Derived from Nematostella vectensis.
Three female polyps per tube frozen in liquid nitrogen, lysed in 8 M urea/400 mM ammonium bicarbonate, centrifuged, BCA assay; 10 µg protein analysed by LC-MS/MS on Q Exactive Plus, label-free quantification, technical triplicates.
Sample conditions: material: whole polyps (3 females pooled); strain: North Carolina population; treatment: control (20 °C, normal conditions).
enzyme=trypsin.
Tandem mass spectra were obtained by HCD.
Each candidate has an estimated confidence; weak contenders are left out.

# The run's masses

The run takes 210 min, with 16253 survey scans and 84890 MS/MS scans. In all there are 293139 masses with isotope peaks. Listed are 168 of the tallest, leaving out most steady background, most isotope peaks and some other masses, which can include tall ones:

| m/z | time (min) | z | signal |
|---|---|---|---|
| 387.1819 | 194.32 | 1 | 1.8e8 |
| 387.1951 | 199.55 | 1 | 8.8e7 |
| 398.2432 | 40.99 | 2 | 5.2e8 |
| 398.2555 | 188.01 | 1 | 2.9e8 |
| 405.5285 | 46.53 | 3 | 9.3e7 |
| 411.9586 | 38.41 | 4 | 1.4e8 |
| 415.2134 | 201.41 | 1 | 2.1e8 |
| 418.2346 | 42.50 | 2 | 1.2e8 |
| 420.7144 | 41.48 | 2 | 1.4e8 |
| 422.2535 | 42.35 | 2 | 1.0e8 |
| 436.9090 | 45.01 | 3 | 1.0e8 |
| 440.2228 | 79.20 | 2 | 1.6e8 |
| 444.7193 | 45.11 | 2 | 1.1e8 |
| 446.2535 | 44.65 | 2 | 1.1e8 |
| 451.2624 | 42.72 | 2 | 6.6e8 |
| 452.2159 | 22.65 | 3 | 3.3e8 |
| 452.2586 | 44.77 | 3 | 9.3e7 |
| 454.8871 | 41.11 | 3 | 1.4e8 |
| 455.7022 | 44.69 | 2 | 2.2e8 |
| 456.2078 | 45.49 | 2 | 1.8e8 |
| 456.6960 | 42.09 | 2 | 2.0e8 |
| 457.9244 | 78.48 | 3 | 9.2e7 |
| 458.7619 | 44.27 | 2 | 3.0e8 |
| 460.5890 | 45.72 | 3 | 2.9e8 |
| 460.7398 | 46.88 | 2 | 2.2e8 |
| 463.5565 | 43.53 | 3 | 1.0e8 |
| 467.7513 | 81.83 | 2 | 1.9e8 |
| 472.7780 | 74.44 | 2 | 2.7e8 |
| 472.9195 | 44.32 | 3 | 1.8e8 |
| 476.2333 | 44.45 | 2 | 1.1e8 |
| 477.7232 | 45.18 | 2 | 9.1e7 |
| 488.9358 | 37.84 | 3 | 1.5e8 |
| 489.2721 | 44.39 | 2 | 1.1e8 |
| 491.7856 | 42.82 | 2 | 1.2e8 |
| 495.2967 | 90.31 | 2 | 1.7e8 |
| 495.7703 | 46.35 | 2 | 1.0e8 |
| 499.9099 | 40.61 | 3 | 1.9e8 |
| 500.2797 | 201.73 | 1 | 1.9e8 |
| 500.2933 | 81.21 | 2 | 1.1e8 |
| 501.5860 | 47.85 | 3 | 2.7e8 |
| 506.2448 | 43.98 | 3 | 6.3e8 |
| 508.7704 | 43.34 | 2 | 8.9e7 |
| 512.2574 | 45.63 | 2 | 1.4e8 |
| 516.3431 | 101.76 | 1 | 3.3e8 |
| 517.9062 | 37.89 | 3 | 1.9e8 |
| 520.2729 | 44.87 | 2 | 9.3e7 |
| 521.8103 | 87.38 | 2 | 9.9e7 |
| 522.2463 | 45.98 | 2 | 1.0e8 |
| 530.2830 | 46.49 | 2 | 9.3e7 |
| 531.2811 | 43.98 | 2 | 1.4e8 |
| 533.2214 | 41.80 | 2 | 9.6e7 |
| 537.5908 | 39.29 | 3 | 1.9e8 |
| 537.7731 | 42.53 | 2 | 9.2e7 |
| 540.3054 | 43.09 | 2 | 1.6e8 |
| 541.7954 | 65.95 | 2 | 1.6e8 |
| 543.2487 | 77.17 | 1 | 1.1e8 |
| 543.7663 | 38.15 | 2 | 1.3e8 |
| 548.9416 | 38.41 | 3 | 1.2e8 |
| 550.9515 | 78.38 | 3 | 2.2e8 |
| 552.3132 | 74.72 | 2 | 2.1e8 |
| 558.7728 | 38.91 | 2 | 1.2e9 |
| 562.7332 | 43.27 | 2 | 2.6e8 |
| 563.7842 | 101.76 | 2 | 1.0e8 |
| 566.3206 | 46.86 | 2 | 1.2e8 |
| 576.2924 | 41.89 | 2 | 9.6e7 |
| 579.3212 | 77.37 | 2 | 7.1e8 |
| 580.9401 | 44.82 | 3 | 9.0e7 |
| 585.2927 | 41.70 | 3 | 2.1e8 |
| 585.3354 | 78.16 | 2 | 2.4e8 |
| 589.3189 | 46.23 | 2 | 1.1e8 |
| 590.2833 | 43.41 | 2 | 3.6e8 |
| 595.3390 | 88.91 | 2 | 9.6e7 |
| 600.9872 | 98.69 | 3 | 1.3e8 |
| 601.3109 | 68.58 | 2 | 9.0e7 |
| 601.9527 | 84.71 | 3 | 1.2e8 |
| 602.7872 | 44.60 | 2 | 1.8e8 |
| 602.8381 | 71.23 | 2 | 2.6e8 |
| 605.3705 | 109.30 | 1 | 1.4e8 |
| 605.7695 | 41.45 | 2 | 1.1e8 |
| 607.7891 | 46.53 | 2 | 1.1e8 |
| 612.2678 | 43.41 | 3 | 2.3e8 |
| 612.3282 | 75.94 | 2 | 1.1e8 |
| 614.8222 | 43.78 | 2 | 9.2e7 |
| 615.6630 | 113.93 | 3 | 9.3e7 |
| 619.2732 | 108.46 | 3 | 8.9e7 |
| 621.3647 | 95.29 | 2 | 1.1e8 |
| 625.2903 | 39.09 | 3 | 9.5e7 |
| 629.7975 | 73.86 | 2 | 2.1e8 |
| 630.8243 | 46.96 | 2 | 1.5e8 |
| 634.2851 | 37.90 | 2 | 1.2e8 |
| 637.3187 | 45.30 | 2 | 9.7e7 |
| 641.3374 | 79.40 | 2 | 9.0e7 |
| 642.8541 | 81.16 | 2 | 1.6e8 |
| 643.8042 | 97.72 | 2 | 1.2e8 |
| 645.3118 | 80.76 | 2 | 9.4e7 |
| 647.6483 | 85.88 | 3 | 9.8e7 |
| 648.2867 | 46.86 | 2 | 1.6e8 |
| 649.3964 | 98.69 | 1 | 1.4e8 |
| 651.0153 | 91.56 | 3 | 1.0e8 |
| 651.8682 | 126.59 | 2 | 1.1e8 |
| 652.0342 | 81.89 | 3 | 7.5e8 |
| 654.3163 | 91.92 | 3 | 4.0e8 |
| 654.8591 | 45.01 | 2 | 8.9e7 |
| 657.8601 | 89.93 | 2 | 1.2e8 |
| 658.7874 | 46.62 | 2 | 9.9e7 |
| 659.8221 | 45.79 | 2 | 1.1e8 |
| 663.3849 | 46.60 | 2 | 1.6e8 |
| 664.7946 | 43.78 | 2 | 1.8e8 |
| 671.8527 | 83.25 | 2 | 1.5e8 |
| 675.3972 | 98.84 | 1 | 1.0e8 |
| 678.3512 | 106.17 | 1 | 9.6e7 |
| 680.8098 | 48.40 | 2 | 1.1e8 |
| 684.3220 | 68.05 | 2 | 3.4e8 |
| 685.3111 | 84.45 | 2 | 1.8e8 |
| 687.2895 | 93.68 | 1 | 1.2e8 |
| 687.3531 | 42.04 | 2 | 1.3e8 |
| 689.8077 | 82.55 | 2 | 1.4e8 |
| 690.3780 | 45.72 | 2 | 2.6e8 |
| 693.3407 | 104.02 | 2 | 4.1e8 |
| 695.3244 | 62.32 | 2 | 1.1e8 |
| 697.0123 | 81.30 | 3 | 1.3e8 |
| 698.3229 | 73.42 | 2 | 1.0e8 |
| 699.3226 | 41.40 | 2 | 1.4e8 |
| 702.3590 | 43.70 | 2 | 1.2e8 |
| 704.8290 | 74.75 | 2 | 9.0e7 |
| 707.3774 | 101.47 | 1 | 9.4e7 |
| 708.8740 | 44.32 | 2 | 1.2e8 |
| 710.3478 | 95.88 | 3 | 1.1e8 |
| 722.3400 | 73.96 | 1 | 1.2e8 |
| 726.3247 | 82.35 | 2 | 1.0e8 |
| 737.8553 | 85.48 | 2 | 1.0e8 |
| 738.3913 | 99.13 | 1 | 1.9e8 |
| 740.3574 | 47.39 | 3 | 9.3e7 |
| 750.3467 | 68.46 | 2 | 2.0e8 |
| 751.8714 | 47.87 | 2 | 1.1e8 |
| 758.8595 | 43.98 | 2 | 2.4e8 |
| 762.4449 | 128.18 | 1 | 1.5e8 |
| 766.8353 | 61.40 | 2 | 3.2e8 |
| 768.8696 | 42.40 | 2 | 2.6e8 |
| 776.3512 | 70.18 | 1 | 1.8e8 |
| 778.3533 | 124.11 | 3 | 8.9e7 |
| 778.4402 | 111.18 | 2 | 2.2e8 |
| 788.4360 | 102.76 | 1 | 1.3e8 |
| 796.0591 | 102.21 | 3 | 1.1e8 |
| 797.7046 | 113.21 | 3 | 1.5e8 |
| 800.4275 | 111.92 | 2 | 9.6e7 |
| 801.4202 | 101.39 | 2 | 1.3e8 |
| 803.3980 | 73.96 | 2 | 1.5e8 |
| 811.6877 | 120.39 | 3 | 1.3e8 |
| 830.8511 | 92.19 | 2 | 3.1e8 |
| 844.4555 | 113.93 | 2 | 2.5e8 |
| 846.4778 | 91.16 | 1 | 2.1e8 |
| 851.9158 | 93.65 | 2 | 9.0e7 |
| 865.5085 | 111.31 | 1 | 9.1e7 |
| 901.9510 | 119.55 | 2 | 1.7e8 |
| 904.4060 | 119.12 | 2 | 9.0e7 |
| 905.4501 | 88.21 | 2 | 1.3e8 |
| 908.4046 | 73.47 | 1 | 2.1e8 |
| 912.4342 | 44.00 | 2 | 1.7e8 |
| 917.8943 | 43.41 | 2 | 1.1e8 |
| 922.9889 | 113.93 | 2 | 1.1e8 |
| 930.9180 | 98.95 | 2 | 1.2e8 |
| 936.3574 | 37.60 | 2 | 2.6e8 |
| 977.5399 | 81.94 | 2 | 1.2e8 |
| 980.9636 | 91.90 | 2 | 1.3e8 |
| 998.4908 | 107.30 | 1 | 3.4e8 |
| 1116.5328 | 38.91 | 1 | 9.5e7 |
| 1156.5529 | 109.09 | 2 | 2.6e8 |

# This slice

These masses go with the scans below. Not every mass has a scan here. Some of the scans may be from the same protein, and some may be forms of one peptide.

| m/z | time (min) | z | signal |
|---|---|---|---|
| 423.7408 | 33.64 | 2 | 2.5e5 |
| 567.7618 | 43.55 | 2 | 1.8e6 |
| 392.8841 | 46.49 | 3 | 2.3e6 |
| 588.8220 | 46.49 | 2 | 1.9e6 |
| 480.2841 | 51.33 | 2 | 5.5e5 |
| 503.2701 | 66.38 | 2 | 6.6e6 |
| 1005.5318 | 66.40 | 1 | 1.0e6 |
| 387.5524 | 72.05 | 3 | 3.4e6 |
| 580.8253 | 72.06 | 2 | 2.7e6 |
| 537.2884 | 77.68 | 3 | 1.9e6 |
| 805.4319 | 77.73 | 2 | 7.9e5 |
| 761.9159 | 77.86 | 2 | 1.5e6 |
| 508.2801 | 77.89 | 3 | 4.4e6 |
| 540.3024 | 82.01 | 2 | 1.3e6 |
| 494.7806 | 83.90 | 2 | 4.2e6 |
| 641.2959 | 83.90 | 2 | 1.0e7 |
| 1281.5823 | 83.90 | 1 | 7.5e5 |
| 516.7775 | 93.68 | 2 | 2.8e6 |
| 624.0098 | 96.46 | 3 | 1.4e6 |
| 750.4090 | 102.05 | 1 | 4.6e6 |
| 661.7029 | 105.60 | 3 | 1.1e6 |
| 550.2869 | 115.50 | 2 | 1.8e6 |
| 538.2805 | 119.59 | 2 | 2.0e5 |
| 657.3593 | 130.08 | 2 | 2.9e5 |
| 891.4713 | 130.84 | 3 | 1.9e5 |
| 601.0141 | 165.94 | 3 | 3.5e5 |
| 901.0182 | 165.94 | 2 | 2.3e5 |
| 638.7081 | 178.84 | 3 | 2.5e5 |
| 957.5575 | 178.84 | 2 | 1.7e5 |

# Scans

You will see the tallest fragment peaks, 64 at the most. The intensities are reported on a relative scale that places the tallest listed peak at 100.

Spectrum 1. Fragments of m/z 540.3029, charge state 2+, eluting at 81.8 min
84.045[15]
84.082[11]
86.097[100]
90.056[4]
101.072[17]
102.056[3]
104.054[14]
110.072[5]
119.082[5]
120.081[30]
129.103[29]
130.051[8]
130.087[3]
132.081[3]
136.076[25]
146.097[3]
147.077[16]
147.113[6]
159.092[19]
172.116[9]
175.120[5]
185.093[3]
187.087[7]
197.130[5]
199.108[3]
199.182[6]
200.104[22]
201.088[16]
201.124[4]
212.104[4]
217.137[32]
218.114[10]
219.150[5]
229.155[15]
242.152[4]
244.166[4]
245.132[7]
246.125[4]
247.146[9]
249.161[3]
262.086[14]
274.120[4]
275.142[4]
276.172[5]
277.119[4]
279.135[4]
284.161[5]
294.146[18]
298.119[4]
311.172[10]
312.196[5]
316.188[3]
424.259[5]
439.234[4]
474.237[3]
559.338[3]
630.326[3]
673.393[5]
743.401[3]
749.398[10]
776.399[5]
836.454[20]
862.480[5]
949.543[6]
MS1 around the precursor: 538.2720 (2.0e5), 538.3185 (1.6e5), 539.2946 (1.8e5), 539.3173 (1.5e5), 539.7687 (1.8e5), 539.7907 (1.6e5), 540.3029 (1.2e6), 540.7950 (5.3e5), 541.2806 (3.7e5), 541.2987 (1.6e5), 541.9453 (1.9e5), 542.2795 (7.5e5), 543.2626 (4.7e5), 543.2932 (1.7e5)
What each peak is: 86.10 (L/I immonium); 120.08 (F immonium); 136.08 (Y immonium); 200.10 (y2-H2O); 101.07 (Q immonium); 201.09 (y2-NH3); 84.05 (Q-NH3 immonium); 84.08 (K-NH3 immonium); 749.40 (b6); 218.11 (y2); 311.17 (internal-PNV); 862.48 (b7); 276.17 (b2); 424.26 (internal-PNVI); 90.06 (y1); 439.23 (b3); 474.24 (internal-YPNV)
Possible sequences: {"FKYPNVIQA": "70%"}
Protein: Dipeptidyl peptidase 2 (NEMVEDRAFT_v1g84126, A7RK54), if the peptide is right

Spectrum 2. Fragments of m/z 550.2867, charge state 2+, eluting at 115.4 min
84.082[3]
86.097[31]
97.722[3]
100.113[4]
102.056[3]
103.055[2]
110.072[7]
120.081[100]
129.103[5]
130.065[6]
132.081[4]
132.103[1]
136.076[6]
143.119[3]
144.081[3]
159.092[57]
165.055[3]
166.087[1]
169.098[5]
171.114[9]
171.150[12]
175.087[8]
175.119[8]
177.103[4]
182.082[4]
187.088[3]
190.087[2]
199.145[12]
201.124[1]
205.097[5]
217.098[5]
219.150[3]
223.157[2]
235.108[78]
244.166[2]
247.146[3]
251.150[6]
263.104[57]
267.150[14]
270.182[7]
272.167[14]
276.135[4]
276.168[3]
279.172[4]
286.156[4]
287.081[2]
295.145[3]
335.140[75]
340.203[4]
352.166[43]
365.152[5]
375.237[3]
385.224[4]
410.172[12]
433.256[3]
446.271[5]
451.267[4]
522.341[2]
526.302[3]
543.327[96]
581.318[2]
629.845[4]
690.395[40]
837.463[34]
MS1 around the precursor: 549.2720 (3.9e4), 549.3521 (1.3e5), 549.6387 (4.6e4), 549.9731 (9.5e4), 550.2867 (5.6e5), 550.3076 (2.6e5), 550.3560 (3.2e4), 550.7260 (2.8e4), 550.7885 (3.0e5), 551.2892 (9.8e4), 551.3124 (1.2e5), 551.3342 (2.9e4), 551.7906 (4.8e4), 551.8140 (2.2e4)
What each peak is: 120.08 (F immonium); 543.33 (y5); 235.11 (a2); 263.10 (b2); 690.40 (y6); 837.46 (y7); 272.17 (y5^2); 267.15 (internal-FF-CO); 410.17 (b3); 171.11 (internal-AV); 175.12 (y1); 169.10 (internal-PA); 446.27 (y4); 526.30 (y5-NH3); 143.12 (internal-AV-CO); 295.15 (internal-FF); 276.17 (y2); 375.24 (y3); 201.12 (internal-VT)
Possible sequences: {"DFFFPAVTR": "99%"}
Protein: Dipeptidyl peptidase 2 (NEMVEDRAFT_v1g84126, A7RK54)

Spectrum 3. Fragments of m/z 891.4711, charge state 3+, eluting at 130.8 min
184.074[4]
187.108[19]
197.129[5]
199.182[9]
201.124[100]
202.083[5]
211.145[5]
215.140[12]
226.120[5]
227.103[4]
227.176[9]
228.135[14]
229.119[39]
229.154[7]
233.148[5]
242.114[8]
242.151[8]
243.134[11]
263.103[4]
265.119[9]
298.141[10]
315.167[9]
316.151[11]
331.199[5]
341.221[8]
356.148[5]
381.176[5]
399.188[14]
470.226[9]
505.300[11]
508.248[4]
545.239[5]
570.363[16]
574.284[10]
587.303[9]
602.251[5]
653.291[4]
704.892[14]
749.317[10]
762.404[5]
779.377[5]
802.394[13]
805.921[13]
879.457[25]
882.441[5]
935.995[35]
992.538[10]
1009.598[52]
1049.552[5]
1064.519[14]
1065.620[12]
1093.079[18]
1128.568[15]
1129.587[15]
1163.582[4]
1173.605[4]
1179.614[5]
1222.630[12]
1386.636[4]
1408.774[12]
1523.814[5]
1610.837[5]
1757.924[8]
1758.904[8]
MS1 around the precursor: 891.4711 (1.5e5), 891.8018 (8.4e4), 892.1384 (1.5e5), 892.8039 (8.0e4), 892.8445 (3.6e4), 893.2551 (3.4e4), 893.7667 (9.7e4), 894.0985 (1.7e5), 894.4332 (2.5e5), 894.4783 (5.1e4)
What each peak is: 201.12 (a2); 1009.60 (y9); 229.12 (b2); 936.00 (y17^2); 879.46 (y16^2); 1093.08 (y20^2); 570.36 (y6); 228.14 (internal-NI); 399.19 (b4-H2O); 704.89 (y13^2); 802.39 (b8); 805.92 (y15^2); 1408.77 (y13); 1222.63 (y23^2); 505.30 (y9^2); 316.15 (b3); 298.14 (b3-H2O); 992.54 (y18^2); 470.23 (b5-H2O); 227.18 (internal-II); 315.17 (internal-SNI); 199.18 (internal-II-CO); 341.22 (internal-NII); 762.40 (y14^2); 1049.55 (y19^2); 202.08 (internal-SN); 1610.84 (y15); 1523.81 (y14); 184.07 (internal-SN-H2O)
Possible sequences: {"DISTASNIIFSN(deam)GNLDPWRPGGVLK": "99%"}
Protein: Dipeptidyl peptidase 2 (NEMVEDRAFT_v1g84126, A7RK54)

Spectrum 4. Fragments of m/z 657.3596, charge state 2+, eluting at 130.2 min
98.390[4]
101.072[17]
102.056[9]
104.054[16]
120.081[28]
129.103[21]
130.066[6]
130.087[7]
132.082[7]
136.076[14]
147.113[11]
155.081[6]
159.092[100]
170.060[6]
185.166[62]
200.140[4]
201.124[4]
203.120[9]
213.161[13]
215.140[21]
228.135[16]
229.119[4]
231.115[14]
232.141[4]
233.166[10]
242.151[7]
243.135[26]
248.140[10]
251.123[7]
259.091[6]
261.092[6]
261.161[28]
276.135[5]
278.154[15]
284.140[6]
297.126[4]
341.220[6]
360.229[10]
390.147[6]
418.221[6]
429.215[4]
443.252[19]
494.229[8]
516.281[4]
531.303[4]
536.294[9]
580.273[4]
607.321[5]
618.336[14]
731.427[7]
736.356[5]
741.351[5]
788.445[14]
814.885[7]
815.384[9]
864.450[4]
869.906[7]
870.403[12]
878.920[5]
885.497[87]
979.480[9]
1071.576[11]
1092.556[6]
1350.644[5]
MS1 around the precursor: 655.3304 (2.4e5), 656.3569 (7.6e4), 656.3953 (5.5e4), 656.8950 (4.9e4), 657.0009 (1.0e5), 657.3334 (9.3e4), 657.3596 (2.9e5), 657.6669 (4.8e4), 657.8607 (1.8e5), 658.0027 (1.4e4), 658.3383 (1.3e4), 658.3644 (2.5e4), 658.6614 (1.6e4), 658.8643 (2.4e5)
What each peak is: 159.09 (W immonium); 885.50 (y8); 243.14 (b2); 215.14 (a2); 443.25 (y8^2); 618.34 (y5); 788.45 (y7); 1071.58 (y9); 536.29 (y9^2); 102.06 (E immonium); 731.43 (y6); 418.22 (y3); 232.14 (y2); 531.30 (y4); 429.22 (b3)
Possible sequences: {"LEWPGISLWGR": "99%"}
Protein: Dipeptidyl peptidase 2 (NEMVEDRAFT_v1g84126, A7RK54)

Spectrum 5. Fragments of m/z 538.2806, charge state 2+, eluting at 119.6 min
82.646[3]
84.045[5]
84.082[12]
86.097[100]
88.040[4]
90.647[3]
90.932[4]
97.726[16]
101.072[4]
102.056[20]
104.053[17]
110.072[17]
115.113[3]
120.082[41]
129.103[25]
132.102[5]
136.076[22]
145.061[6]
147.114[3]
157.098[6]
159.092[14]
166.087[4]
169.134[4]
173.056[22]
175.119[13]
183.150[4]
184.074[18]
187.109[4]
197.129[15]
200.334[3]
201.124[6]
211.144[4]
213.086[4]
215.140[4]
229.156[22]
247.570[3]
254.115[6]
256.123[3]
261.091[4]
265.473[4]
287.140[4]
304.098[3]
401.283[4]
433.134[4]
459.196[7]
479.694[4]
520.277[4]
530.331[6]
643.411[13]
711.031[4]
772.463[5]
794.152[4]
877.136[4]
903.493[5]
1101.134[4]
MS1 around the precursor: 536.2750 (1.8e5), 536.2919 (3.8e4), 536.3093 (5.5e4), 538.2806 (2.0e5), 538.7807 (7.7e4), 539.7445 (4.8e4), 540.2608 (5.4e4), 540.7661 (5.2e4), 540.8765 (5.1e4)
What each peak is: 86.10 (L/I immonium); 173.06 (b1); 102.06 (E immonium); 104.05 (M immonium); 175.12 (y1); 643.41 (y5); 530.33 (y4); 145.06 (a1); 772.46 (y6); 84.05 (E-H2O immonium); 903.49 (y7); 401.28 (y3); 433.13 (b3); 304.10 (b2)
Possible sequences: {"(carb)-EMELELIR": "90%"}
Protein: Dipeptidyl peptidase 2 (NEMVEDRAFT_v1g84126, A7RK54)

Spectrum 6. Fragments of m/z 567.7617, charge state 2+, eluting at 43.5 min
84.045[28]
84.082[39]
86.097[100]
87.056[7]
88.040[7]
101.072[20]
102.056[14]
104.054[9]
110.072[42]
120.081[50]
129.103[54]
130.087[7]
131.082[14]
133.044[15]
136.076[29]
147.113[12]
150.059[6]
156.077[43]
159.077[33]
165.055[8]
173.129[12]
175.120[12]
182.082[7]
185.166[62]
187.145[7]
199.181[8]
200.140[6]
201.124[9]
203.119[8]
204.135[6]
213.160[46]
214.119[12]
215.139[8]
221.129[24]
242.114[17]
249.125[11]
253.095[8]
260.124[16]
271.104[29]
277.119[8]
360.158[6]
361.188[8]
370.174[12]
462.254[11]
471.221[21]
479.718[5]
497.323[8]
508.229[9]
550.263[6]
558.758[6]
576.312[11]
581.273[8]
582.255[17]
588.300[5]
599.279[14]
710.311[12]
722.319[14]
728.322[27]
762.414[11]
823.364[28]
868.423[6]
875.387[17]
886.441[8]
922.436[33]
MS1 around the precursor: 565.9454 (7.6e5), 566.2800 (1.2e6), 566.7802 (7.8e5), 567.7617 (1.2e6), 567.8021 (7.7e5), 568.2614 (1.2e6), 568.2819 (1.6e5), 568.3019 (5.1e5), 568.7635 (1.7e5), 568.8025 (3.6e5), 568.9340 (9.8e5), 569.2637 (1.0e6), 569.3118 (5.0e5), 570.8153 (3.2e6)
What each peak is: 120.08 (F immonium); 156.08 (y1); 110.07 (H immonium); 159.08 (b2); 271.10 (y2); 84.05 (E-H2O immonium); 728.32 (y6); 471.22 (y4); 101.07 (Q immonium); 875.39 (y7); 242.11 (b3-H2O); 582.26 (y5-NH3); 260.12 (b3); 599.28 (y5); 131.08 (a2); 102.06 (E immonium); 710.31 (y6-H2O); 370.17 (y3); 508.23 (y9-H2O^2); 581.27 (y5-H2O); 253.10 (y2-H2O); 88.04 (D immonium); 558.76 (parent-H2O^2); 479.72 (y8-H2O^2)
Possible sequences: {"TGTFEQTVDH": "99%"}
Protein: Dipeptidyl peptidase 2 (NEMVEDRAFT_v1g84126, A7RK54)

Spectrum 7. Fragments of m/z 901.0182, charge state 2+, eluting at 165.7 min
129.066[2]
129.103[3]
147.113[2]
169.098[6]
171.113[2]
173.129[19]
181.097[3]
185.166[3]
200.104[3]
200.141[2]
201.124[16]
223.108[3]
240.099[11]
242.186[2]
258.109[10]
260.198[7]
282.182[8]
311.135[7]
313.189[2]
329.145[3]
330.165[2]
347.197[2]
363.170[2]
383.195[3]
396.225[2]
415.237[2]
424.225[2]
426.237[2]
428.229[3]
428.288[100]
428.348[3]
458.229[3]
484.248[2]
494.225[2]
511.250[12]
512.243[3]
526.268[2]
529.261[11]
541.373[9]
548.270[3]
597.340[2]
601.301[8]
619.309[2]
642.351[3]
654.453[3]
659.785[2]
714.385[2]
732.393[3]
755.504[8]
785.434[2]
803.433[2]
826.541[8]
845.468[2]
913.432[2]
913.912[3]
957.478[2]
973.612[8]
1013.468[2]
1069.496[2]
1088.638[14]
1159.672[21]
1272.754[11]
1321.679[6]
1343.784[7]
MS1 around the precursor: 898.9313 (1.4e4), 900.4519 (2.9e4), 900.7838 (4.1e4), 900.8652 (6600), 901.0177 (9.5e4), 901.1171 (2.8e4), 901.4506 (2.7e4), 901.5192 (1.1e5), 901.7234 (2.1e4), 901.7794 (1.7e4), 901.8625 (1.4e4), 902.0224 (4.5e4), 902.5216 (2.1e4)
What each peak is: 428.29 (y4); 1159.67 (y11); 173.13 (a2); 201.12 (b2); 1088.64 (y10); 511.25 (b5-H2O); 240.10 (internal-EQ-H2O); 1272.75 (y12); 529.26 (b5); 258.11 (internal-EQ); 541.37 (y5); 755.50 (y7); 826.54 (y8); 973.61 (y9); 282.18 (internal-IPA); 1343.78 (y13); 311.14 (internal-EQA-H2O); 260.20 (y2); 169.10 (internal-PA); 642.35 (b6); 129.10 (y1-H2O); 512.24 (b5-NH3); 654.45 (y6); 458.23 (b4); 329.15 (internal-EQA); 200.10 (internal-QA); 242.19 (y2-H2O); 147.11 (y1); 313.19 (internal-QAL); 957.48 (b9-H2O); 330.17 (b3)
Possible sequences: {"SIEQALADFATLIPALK": "99%"}
Protein: Dipeptidyl peptidase 2 (NEMVEDRAFT_v1g84126, A7RK54)

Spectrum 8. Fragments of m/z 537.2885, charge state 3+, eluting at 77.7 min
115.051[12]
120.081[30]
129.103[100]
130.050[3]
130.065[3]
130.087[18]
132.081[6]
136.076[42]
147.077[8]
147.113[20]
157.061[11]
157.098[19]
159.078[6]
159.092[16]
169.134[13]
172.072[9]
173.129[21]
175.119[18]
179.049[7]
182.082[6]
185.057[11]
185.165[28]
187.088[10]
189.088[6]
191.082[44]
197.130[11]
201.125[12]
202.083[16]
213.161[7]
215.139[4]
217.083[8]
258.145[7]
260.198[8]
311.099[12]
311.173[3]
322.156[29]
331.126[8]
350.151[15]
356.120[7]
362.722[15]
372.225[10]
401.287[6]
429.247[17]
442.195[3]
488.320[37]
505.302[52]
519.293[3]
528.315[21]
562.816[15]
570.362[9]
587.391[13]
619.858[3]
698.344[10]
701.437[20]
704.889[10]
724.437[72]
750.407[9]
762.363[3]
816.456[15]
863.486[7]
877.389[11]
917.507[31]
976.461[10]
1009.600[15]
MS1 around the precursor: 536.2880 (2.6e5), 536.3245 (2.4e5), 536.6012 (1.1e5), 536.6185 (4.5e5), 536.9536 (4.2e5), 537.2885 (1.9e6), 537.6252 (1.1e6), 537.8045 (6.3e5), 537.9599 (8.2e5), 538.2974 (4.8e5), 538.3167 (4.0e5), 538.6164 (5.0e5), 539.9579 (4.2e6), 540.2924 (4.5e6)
Against scan 3, the neutral mass is about 1062.55 Da lighter. Shared peaks include scan 3's y6, y9, y9^2 and y13^2.
What each peak is: 129.10 (y1-H2O); 505.30 (y9^2); 147.11 (y1); 130.09 (y1-NH3); 159.09 (W immonium); 202.08 (b2); 562.82 (y10^2); 1009.60 (y9); 185.06 (b2-NH3); 704.89 (y13^2); 570.36 (y6); 260.20 (y2); 356.12 (b4-NH3)
Possible sequences: {"SNGNLDPWRPGGVLK": "90%"}
Protein: Dipeptidyl peptidase 2 (NEMVEDRAFT_v1g84126, A7RK54)

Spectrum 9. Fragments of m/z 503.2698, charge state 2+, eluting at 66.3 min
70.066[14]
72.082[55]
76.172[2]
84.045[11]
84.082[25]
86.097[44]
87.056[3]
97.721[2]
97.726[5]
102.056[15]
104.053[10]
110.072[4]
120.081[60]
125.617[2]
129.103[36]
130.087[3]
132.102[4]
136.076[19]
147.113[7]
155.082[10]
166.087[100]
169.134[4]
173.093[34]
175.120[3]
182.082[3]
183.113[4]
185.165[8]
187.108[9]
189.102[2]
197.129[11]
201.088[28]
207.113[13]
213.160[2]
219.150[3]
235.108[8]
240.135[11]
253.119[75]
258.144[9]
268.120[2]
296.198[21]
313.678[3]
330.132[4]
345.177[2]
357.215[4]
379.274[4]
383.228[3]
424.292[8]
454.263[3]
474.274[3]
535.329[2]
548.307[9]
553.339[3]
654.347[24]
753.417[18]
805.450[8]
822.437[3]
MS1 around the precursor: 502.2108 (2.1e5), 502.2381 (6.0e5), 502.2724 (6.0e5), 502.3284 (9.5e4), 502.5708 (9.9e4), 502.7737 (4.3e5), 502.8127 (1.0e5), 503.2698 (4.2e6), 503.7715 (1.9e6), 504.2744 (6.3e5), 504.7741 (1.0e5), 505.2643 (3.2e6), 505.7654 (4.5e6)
What each peak is: 166.09 (y1); 253.12 (y2); 120.08 (F immonium); 72.08 (V immonium); 173.09 (a2); 201.09 (b2); 84.08 (K-NH3 immonium); 654.35 (b6); 296.20 (internal-PVV); 753.42 (b7); 102.06 (E immonium); 70.07 (P immonium); 84.05 (E-H2O immonium); 197.13 (internal-PV); 240.14 (internal-EK-H2O); 187.11 (internal-VS); 548.31 (y5); 258.14 (internal-EK); 235.11 (y2-H2O); 424.29 (internal-KPVV); 805.45 (y7); 169.13 (internal-PV-CO); 330.13 (b3); 822.44 (b8-H2O); 383.23 (internal-PVVS)
Possible sequences: {"AEEKPVVSF": "99%"}
Protein: Dipeptidyl peptidase 2 (NEMVEDRAFT_v1g84126, A7RK54)

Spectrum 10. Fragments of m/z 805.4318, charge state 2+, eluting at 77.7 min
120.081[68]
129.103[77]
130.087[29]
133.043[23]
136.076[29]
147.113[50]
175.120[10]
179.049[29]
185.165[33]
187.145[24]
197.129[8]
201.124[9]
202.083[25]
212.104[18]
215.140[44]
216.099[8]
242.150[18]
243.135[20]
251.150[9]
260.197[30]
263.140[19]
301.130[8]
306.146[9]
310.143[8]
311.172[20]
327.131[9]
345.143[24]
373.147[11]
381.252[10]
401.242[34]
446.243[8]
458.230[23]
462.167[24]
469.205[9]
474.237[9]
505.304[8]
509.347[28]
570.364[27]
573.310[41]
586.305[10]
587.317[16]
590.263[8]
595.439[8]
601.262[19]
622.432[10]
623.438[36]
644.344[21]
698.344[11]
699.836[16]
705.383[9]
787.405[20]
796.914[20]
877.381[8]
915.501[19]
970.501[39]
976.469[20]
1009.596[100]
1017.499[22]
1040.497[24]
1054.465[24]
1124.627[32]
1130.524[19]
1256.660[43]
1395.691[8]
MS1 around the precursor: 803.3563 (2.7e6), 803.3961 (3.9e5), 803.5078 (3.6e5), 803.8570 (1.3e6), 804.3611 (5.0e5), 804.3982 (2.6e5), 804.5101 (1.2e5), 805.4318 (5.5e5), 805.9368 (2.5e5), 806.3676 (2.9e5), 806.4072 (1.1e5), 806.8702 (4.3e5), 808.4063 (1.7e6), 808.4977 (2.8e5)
The same neutral mass as scan 8, in a different charge state and at about the same time. Shared peaks include that scan's b2, y1, y2, y6, y9 and y9^2.
What each peak is: 1009.60 (y9); 129.10 (y1-H2O); 147.11 (y1); 1124.63 (y10); 260.20 (y2); 130.09 (y1-NH3); 570.36 (y6); 202.08 (b2); 1040.50 (b9); 311.17 (internal-PGGV); 796.91 (parent-NH3^2); 601.26 (b6); 212.10 (internal-PGG); 373.15 (b4); 469.21 (b5-NH3); 505.30 (y9^2)
Possible sequences: {"SNGNLDPWRPGGVLK": "99%"}
Protein: Dipeptidyl peptidase 2 (NEMVEDRAFT_v1g84126, A7RK54)

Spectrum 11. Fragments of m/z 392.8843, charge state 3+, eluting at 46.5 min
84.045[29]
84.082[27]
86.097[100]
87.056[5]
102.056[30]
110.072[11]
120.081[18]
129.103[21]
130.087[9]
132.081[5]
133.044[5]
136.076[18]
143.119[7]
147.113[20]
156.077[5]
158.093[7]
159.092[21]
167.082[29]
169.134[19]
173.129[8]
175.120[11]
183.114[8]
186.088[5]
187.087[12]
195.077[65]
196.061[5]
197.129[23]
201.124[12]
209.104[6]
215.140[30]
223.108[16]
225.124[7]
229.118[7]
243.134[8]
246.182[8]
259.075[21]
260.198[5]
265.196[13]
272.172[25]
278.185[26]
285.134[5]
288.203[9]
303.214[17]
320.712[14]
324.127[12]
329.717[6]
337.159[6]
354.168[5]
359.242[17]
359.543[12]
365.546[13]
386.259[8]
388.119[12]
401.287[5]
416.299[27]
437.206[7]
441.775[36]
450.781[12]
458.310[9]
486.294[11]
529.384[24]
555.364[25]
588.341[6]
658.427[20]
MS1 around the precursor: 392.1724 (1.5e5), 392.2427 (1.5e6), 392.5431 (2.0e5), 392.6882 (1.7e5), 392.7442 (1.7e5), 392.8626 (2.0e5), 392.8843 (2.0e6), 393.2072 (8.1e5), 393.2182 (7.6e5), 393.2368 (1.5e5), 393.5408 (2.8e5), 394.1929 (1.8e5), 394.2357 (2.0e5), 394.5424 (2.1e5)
What each peak is: 86.10 (L/I immonium); 441.78 (y7-H2O^2); 102.06 (a1); 84.05 (E-H2O immonium); 416.30 (y3); 84.08 (K-NH3 immonium); 529.38 (y4); 129.10 (y1-H2O); 259.08 (b2-H2O); 658.43 (y5); 147.11 (y1); 303.21 (y2); 320.71 (y5-H2O^2); 265.20 (y4^2); 450.78 (y7^2); 388.12 (b3-H2O); 130.09 (y1-NH3); 386.26 (y6^2); 329.72 (y5^2)
Possible sequences: {"EM(ox)ELELIRK": "99%"}
Protein: Dipeptidyl peptidase 2 (NEMVEDRAFT_v1g84126, A7RK54)

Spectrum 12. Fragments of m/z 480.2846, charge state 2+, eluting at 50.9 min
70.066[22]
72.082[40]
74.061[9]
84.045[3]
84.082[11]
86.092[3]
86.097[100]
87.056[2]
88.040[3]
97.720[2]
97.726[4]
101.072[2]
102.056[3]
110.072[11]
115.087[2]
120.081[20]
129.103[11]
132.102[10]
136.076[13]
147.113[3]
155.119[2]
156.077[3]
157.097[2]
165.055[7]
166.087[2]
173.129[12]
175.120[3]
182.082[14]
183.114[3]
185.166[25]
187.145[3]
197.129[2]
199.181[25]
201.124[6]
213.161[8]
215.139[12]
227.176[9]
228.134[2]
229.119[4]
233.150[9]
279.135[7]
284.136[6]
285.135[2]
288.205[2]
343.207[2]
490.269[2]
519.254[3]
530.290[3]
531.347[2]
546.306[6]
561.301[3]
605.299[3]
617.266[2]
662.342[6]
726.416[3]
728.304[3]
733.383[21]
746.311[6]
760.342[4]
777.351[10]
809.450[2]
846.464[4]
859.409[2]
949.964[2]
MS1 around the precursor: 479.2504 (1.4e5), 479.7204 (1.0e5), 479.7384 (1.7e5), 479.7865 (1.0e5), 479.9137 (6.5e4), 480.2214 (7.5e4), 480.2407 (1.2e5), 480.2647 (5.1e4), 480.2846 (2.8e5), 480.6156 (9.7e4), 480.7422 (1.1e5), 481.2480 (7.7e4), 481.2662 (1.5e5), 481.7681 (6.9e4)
What each peak is: 86.10 (L/I immonium); 199.18 (a2); 733.38 (y7); 132.10 (y1); 74.06 (T immonium); 227.18 (b2); 662.34 (y6); 846.46 (y8); 561.30 (y5); 88.04 (D immonium); 490.27 (y4); 288.21 (y2)
Possible sequences: {"LLATASDRL": "90%"}
Protein: Dipeptidyl peptidase 2 (NEMVEDRAFT_v1g84126, A7RK54)

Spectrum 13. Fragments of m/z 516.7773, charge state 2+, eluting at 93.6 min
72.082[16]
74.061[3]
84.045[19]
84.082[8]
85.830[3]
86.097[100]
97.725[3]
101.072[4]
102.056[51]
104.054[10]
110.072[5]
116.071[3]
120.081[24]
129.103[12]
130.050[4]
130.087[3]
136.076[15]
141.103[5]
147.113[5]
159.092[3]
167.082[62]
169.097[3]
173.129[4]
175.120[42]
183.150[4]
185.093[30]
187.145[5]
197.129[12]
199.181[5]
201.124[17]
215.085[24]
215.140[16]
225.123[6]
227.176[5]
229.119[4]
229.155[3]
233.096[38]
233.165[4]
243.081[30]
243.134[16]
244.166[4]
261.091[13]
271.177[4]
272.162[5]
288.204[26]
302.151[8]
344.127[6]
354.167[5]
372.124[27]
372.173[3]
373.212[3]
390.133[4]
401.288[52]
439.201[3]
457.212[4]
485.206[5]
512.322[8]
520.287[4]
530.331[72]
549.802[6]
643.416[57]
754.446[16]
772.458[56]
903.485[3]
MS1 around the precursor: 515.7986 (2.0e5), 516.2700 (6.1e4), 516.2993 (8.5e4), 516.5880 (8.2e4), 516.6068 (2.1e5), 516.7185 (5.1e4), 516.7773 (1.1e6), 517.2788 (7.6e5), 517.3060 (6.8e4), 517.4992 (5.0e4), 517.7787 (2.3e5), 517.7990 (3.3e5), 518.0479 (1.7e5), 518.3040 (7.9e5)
Relative to scan 5, this peptide measures about 43.01 Da lighter. Shared peaks include scan 5's y1, y3, y4, y5 and y6. Shifted by that mass: scan 5's b2 to 261.09, b3 to 390.13.
What each peak is: 86.10 (L/I immonium); 530.33 (y4); 643.42 (y5); 772.46 (y6); 401.29 (y3); 102.06 (a1); 175.12 (y1); 233.10 (a2); 243.08 (b2-H2O); 372.12 (b3-H2O); 288.20 (y2); 84.05 (E-H2O immonium); 754.45 (y6-H2O); 215.14 (internal-EL-CO); 243.13 (internal-EL); 261.09 (b2); 104.05 (M immonium); 512.32 (y4-H2O); 225.12 (internal-EL-H2O); 227.18 (internal-LI); 199.18 (internal-LI-CO); 485.21 (b4-H2O); 271.18 (y2-NH3); 390.13 (b3)
Possible sequences: {"EMELELIR": "99%"}
Protein: Dipeptidyl peptidase 2 (NEMVEDRAFT_v1g84126, A7RK54)

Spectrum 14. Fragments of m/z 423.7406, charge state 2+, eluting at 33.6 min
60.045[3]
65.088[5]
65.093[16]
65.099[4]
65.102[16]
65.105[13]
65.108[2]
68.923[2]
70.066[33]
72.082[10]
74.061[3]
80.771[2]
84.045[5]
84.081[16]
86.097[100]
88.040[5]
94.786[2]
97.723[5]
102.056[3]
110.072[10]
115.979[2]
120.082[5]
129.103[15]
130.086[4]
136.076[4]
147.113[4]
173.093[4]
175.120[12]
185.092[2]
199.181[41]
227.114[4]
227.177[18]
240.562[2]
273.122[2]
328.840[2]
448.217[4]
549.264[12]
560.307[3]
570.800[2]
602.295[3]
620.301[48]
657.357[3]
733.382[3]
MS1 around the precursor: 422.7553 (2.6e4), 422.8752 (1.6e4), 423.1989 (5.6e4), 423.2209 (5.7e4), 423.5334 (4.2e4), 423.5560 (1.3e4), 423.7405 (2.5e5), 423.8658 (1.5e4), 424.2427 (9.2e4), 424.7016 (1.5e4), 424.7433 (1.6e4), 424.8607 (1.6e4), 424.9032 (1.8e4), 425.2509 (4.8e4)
Relative to scan 12, this peptide measures about 113.09 Da lighter. Recurring here: scan 12's b2. Moved by the same mass: scan 12's y2 to 175.12 (y1 here), y5 to 448.22 (y4 here), y6 to 549.26 (y5 here), y7 to 620.30 (y6 here), y8 to 733.38 (y7 here).
What each peak is: 86.10 (L/I immonium); 620.30 (y6); 199.18 (a2); 227.18 (b2); 175.12 (y1); 549.26 (y5); 88.04 (D immonium); 448.22 (y4); 173.09 (internal-AT); 602.30 (y6-H2O); 60.05 (S immonium); 74.06 (T immonium); 733.38 (y7); 273.12 (y2-NH3)
Possible sequences: {"LLATASDR": "98%"}
Protein: Dipeptidyl peptidase 2 (NEMVEDRAFT_v1g84126, A7RK54)

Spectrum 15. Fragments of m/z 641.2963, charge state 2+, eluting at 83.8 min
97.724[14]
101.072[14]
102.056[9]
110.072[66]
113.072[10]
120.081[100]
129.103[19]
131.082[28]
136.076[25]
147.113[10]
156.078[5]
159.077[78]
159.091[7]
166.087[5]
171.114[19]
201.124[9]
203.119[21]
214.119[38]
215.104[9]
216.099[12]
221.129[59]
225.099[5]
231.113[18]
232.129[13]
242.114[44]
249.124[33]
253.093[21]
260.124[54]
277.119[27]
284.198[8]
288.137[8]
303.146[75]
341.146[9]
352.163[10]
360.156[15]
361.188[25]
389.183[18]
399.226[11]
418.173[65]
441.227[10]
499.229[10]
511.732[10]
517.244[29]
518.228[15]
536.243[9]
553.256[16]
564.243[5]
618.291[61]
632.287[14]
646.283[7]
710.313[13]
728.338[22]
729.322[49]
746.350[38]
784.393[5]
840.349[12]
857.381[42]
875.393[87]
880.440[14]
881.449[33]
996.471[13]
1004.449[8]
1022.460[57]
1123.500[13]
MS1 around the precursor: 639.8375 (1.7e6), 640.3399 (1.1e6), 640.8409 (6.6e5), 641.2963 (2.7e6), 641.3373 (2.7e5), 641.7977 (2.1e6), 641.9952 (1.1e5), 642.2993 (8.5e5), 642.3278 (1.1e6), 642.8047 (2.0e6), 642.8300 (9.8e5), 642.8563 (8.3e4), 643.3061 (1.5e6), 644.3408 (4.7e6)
Compared with scan 6, this peptide measures about 147.07 Da heavier. Shared peaks include scan 6's b2 and b3. Moved by the same mass: that scan's y1 to 303.15 (y2 here), y2 to 418.17 (y3 here), y3 to 517.24 (y4 here), y4 to 618.29 (y5 here), y5 to 746.35 (y6 here).
What each peak is: 120.08 (F immonium); 875.39 (y7); 159.08 (b2); 303.15 (y2); 110.07 (H immonium); 418.17 (y3); 618.29 (y5); 221.13 (internal-TF-CO); 1022.46 (y8); 260.12 (b3); 729.32 (y6-NH3); 242.11 (b3-H2O); 857.38 (y7-H2O); 746.35 (y6); 249.12 (internal-TF); 517.24 (y4); 131.08 (a2); 277.12 (internal-FE); 728.34 (y6-H2O); 253.09 (internal-DH); 389.18 (b4-H2O); 231.11 (internal-TF-H2O); 553.26 (y9-H2O^2); 518.23 (b5-H2O); 101.07 (Q immonium); 632.29 (parent-H2O^2); 232.13 (a3); 1123.50 (y9); 352.16 (internal-VDH); 499.23 (y4-H2O); 511.73 (y8^2); 215.10 (internal-VD); 201.12 (internal-TV); 102.06 (E immonium); 1004.45 (y8-H2O); 646.28 (b6-H2O); 225.10 (internal-DH-CO); 166.09 (y1)
Possible sequences: {"TGTFEQTVDHF": "99%"}
Protein: Dipeptidyl peptidase 2 (NEMVEDRAFT_v1g84126, A7RK54)

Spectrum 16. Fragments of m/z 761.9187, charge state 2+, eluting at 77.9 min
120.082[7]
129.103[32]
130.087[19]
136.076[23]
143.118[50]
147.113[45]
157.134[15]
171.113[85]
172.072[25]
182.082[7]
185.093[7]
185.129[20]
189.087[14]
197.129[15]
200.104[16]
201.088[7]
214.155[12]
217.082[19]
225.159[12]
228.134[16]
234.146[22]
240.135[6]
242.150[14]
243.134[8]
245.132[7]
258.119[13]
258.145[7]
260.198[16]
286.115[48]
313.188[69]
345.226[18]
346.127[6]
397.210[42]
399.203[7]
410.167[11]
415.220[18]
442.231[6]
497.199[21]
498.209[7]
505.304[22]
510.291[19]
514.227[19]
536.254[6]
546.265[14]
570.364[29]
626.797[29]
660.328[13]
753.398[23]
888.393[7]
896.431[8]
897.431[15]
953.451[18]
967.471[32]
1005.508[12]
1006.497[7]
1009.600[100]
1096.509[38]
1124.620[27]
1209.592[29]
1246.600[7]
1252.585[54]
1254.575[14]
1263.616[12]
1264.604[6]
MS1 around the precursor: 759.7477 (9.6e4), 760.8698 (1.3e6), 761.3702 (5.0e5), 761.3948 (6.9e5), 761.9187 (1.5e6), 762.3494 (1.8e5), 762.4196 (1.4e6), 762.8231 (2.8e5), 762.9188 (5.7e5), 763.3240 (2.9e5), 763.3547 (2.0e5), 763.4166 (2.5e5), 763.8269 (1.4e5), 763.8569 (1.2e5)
Compared with scan 8, this peptide measures about 87.02 Da lighter. Recurring here: that scan's y1, y2, y6, y9 and y9^2.
What each peak is: 1009.60 (y9); 286.12 (b3); 147.11 (y1); 129.10 (y1-H2O); 570.36 (y6); 1124.62 (y10); 172.07 (b2); 753.40 (parent-NH3^2); 505.30 (y9^2); 497.20 (b5-NH3); 130.09 (y1-NH3); 514.23 (b5); 953.45 (b8); 260.20 (y2); 258.12 (a3); 1263.62 (b12); 1246.60 (b12-NH3); 399.20 (b4)
Possible sequences: {"NGNLDPWRPGGVLK": "99%"}
Protein: Dipeptidyl peptidase 2 (NEMVEDRAFT_v1g84126, A7RK54)

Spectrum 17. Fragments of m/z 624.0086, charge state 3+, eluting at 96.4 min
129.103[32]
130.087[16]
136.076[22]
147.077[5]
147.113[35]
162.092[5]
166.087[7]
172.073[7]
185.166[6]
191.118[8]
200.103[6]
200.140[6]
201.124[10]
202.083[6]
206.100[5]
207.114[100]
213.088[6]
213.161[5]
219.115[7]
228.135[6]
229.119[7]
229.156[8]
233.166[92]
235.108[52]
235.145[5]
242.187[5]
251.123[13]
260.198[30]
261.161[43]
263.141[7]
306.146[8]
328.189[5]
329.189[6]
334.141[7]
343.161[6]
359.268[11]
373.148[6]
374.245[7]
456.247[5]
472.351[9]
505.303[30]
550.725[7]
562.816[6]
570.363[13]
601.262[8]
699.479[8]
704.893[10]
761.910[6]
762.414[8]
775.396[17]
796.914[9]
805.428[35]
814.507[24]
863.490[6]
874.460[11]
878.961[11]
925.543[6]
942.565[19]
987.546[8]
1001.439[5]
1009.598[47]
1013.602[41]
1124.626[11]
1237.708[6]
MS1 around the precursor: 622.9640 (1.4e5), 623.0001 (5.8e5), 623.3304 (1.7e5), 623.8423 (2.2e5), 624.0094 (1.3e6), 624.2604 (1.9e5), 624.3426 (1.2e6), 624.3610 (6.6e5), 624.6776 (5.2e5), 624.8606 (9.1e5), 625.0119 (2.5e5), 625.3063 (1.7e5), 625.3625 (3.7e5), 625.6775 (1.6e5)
Compared with scan 10, the neutral mass is about 260.15 Da heavier. The peaks in common include scan 10's y1, y2, y6, y9, y9^2 and y10.
What each peak is: 207.11 (internal-FS-CO); 233.17 (a2); 235.11 (internal-FS); 1009.60 (y9); 261.16 (b2); 805.43 (y15^2); 147.11 (y1); 129.10 (y1-H2O); 505.30 (y9^2); 260.20 (y2); 130.09 (y1-NH3); 570.36 (y6); 1124.63 (y10); 359.27 (y3); 878.96 (y16^2); 201.12 (internal-LD-CO); 704.89 (y13^2); 762.41 (y14^2 M+1); 172.07 (internal-NG); 229.12 (internal-LD); 373.15 (internal-SNGN); 185.17 (internal-VL-CO); 761.91 (y14^2); 202.08 (internal-SN); 228.14 (internal-NL); 343.16 (internal-NLD); 1237.71 (y11); 562.82 (y10^2); 213.09 (internal-DP); 200.14 (internal-NL-CO); 213.16 (internal-VL); 242.19 (y2-H2O)
Possible sequences: {"IFSNGNLDPWRPGGVLK": "99%"}
Protein: Dipeptidyl peptidase 2 (NEMVEDRAFT_v1g84126, A7RK54)

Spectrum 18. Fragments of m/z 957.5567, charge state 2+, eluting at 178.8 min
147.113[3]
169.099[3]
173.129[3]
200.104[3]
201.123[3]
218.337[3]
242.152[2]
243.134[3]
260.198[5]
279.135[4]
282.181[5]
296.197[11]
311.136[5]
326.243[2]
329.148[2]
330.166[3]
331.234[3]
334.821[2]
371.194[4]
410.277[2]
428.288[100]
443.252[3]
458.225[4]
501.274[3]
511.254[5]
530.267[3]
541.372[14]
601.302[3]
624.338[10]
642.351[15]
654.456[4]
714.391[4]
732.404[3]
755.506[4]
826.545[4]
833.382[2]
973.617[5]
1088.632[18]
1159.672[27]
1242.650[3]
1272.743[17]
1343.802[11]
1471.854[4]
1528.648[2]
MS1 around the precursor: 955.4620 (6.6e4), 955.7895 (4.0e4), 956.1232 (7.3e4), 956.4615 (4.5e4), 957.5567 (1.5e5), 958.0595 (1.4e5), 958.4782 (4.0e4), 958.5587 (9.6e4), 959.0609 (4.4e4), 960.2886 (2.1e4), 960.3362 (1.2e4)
Against scan 7, the neutral mass is about 113.08 Da heavier. Recurring here: that scan's y6, y7, y8, y9, y10, y11, y12 and y13. Moved by the same mass: scan 7's b3 to 443.25 (b4 here), b5 to 642.35 (b6 here).
What each peak is: 428.29 (y4); 1159.67 (y11); 1088.63 (y10); 1272.74 (y12); 642.35 (b6); 541.37 (y5); 1343.80 (y13); 296.20 (b3-H2O); 624.34 (b6-H2O); 260.20 (y2); 311.14 (internal-EQA-H2O); 973.62 (y9); 282.18 (internal-IPA); 755.51 (y7); 826.55 (y8); 654.46 (y6); 371.19 (internal-IEQ); 1471.85 (y14); 458.23 (internal-SIEQ); 147.11 (y1); 331.23 (y3); 243.13 (internal-IE); 201.12 (b2); 173.13 (a2); 330.17 (internal-SIE); 443.25 (b4); 1242.65 (b12-H2O); 169.10 (internal-PA); 200.10 (internal-QA); 410.28 (y4-H2O); 329.15 (internal-EQA)
Possible sequences: {"LSIEQALADFATLIPALK": "99%"}
Protein: Dipeptidyl peptidase 2 (NEMVEDRAFT_v1g84126, A7RK54)

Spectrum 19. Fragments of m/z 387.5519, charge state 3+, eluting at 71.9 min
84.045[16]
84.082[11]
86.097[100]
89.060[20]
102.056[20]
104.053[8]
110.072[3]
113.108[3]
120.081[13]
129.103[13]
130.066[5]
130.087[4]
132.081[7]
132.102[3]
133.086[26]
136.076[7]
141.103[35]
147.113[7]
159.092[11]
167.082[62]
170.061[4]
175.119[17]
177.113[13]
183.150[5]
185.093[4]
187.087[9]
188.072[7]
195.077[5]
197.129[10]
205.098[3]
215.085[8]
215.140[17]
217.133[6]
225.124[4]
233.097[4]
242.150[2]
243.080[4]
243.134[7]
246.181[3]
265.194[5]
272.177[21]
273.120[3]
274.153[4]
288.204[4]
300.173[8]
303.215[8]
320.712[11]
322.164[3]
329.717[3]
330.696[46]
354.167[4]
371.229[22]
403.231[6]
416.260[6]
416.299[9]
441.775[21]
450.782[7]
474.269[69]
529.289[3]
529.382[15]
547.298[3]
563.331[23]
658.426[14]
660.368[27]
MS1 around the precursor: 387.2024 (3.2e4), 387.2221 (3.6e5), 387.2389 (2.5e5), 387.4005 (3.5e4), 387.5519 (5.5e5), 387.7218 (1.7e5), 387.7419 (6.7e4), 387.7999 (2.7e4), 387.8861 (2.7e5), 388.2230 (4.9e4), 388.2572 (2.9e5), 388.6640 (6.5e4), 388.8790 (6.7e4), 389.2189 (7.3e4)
Against scan 11, the neutral mass is about 16.00 Da lighter. Recurring here: that scan's y1, y2, y3, y4, y4^2, y5, y5^2 and y7^2.
What each peak is: 86.10 (L/I immonium); 441.78 (y7-H2O^2); 102.06 (a1); 84.05 (E-H2O immonium); 529.38 (y4); 658.43 (y5); 129.10 (y1-H2O); 320.71 (y5-H2O^2); 84.08 (K-NH3 immonium); 416.30 (y3); 303.22 (y2); 104.05 (M immonium); 147.11 (y1); 450.78 (y7^2); 265.19 (y4^2); 233.10 (a2); 243.08 (b2-H2O); 130.09 (y1-NH3); 329.72 (y5^2)
Possible sequences: {"EMELELIRK": "99%"}
Protein: Dipeptidyl peptidase 2 (NEMVEDRAFT_v1g84126, A7RK54)

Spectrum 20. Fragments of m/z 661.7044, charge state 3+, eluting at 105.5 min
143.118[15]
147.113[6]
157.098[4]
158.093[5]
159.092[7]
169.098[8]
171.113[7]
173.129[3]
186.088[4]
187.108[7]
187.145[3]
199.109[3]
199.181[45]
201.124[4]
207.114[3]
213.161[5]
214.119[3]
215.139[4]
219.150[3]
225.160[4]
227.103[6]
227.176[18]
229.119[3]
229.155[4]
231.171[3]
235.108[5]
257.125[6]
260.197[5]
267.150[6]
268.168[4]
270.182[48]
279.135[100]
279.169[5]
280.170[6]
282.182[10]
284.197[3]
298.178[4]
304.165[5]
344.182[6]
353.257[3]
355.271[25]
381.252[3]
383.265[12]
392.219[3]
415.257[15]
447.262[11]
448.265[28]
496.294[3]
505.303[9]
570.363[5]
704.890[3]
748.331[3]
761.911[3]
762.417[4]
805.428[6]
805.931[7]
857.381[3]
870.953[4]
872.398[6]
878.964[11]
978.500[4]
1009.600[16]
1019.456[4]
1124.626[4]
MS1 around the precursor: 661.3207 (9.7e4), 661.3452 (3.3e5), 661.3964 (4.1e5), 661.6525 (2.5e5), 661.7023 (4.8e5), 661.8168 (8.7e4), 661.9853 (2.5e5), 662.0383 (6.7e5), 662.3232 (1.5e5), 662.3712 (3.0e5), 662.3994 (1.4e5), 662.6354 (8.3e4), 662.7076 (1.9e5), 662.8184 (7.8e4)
Relative to scan 17, this peptide measures about 113.09 Da heavier. Shared peaks include that scan's y6, y9, y9^2, y10, y13^2, y14^2, y15^2 and y16^2.
What each peak is: 270.18 (internal-GVL); 199.18 (a2); 448.27 (y8-NH3^2); 227.18 (b2); 1009.60 (y9); 878.96 (y16^2); 505.30 (y9^2); 159.09 (W immonium); 805.93 (y15^2 M+1); 147.11 (y1); 805.43 (y15^2); 570.36 (y6); 260.20 (y2); 1124.63 (y10); 762.42 (y14^2 M+1); 214.12 (internal-GGV); 761.91 (y14^2); 704.89 (y13^2)
Possible sequences: {"IIFSNGNLDPWRPGGVLK": "99%"}
Protein: Dipeptidyl peptidase 2 (NEMVEDRAFT_v1g84126, A7RK54)

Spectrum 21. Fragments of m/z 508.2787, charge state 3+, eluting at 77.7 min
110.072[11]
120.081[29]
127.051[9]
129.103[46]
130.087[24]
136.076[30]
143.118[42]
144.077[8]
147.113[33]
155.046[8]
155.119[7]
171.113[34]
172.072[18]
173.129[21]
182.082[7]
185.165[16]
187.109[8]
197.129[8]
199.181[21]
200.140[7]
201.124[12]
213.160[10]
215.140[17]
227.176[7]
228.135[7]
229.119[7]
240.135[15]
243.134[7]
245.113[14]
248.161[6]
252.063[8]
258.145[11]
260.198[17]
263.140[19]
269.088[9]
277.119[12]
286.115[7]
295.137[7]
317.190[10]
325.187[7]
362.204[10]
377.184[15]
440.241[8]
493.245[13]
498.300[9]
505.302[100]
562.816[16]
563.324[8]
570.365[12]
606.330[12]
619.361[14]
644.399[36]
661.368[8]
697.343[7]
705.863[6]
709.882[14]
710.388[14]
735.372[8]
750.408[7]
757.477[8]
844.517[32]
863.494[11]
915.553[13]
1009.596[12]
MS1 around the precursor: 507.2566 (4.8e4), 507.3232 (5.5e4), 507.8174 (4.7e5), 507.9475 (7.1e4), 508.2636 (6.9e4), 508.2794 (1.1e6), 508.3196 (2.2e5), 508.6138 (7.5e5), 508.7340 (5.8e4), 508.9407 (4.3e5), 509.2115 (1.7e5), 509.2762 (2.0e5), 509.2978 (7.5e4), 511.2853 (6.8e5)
Same neutral mass as scan 16, in a different charge state and at about the same time. Recurring here: that scan's b2, b3, y1, y2, y6, y9 and y9^2.
What each peak is: 505.30 (y9^2); 129.10 (y1-H2O); 147.11 (y1); 130.09 (y1-NH3); 172.07 (b2); 260.20 (y2); 562.82 (y10^2); 619.36 (y11^2); 1009.60 (y9); 570.37 (y6); 269.09 (b3-NH3); 144.08 (a2); 440.24 (internal-PWR); 155.05 (b2-NH3); 286.12 (b3)
Possible sequences: {"NGNLDPWRPGGVLK": "99%"}
Protein: Dipeptidyl peptidase 2 (NEMVEDRAFT_v1g84126, A7RK54)

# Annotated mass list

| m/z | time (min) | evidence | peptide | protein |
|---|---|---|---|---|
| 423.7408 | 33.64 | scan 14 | LLATASDR | Dipeptidyl peptidase 2 (A7RK54) |
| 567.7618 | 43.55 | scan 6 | TGTFEQTVDH | Dipeptidyl peptidase 2 (A7RK54) |
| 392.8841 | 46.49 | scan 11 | EM(ox)ELELIRK | Dipeptidyl peptidase 2 (A7RK54) |
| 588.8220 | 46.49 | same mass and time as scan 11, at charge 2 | EM(ox)ELELIRK | Dipeptidyl peptidase 2 (A7RK54) |
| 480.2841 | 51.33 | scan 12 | LLATASDRL | Dipeptidyl peptidase 2 (A7RK54) |
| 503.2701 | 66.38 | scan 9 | AEEKPVVSF | Dipeptidyl peptidase 2 (A7RK54) |
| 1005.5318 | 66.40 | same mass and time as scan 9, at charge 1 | AEEKPVVSF | Dipeptidyl peptidase 2 (A7RK54) |
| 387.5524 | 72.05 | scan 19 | EMELELIRK | Dipeptidyl peptidase 2 (A7RK54) |
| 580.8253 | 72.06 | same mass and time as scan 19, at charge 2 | EMELELIRK | Dipeptidyl peptidase 2 (A7RK54) |
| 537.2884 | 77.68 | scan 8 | SNGNLDPWRPGGVLK | Dipeptidyl peptidase 2 (A7RK54) |
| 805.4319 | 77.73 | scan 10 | SNGNLDPWRPGGVLK | Dipeptidyl peptidase 2 (A7RK54) |
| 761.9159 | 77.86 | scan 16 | NGNLDPWRPGGVLK | Dipeptidyl peptidase 2 (A7RK54) |
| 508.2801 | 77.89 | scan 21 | NGNLDPWRPGGVLK | Dipeptidyl peptidase 2 (A7RK54) |
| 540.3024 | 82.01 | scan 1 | FKYPNVIQA (uncertain) | Dipeptidyl peptidase 2 (A7RK54), if the peptide is right |
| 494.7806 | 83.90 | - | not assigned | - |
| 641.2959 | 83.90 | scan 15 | TGTFEQTVDHF | Dipeptidyl peptidase 2 (A7RK54) |
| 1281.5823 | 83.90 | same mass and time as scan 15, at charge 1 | TGTFEQTVDHF | Dipeptidyl peptidase 2 (A7RK54) |
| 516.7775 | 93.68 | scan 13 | EMELELIR | Dipeptidyl peptidase 2 (A7RK54) |
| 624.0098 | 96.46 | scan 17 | IFSNGNLDPWRPGGVLK | Dipeptidyl peptidase 2 (A7RK54) |
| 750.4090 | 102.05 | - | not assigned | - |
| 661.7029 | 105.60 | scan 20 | IIFSNGNLDPWRPGGVLK | Dipeptidyl peptidase 2 (A7RK54) |
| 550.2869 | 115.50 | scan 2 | DFFFPAVTR | Dipeptidyl peptidase 2 (A7RK54) |
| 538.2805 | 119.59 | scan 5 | (carb)-EMELELIR | Dipeptidyl peptidase 2 (A7RK54) |
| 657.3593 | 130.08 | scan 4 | LEWPGISLWGR | Dipeptidyl peptidase 2 (A7RK54) |
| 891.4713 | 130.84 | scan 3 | DISTASNIIFSN(deam)GNLDPWRPGGVLK | Dipeptidyl peptidase 2 (A7RK54) |
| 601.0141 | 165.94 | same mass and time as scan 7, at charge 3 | SIEQALADFATLIPALK | Dipeptidyl peptidase 2 (A7RK54) |
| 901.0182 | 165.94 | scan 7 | SIEQALADFATLIPALK | Dipeptidyl peptidase 2 (A7RK54) |
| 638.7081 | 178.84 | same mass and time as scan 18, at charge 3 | LSIEQALADFATLIPALK | Dipeptidyl peptidase 2 (A7RK54) |
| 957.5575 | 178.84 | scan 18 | LSIEQALADFATLIPALK | Dipeptidyl peptidase 2 (A7RK54) |

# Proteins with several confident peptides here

- Scans 2, 3, 4, 5, 6, 7, 8, 9, 10, 11, 12, 13, 14, 15, 16, 17, 18, 19, 20 and 21: 16 peptides of Dipeptidyl peptidase 2 (NEMVEDRAFT_v1g84126, A7RK54). These scans cover residues 5-15, 98-115, 120-128, 168-176, 266-274, 364-399 and 435-443 of its 446 residues. Scan 1 may belong here too.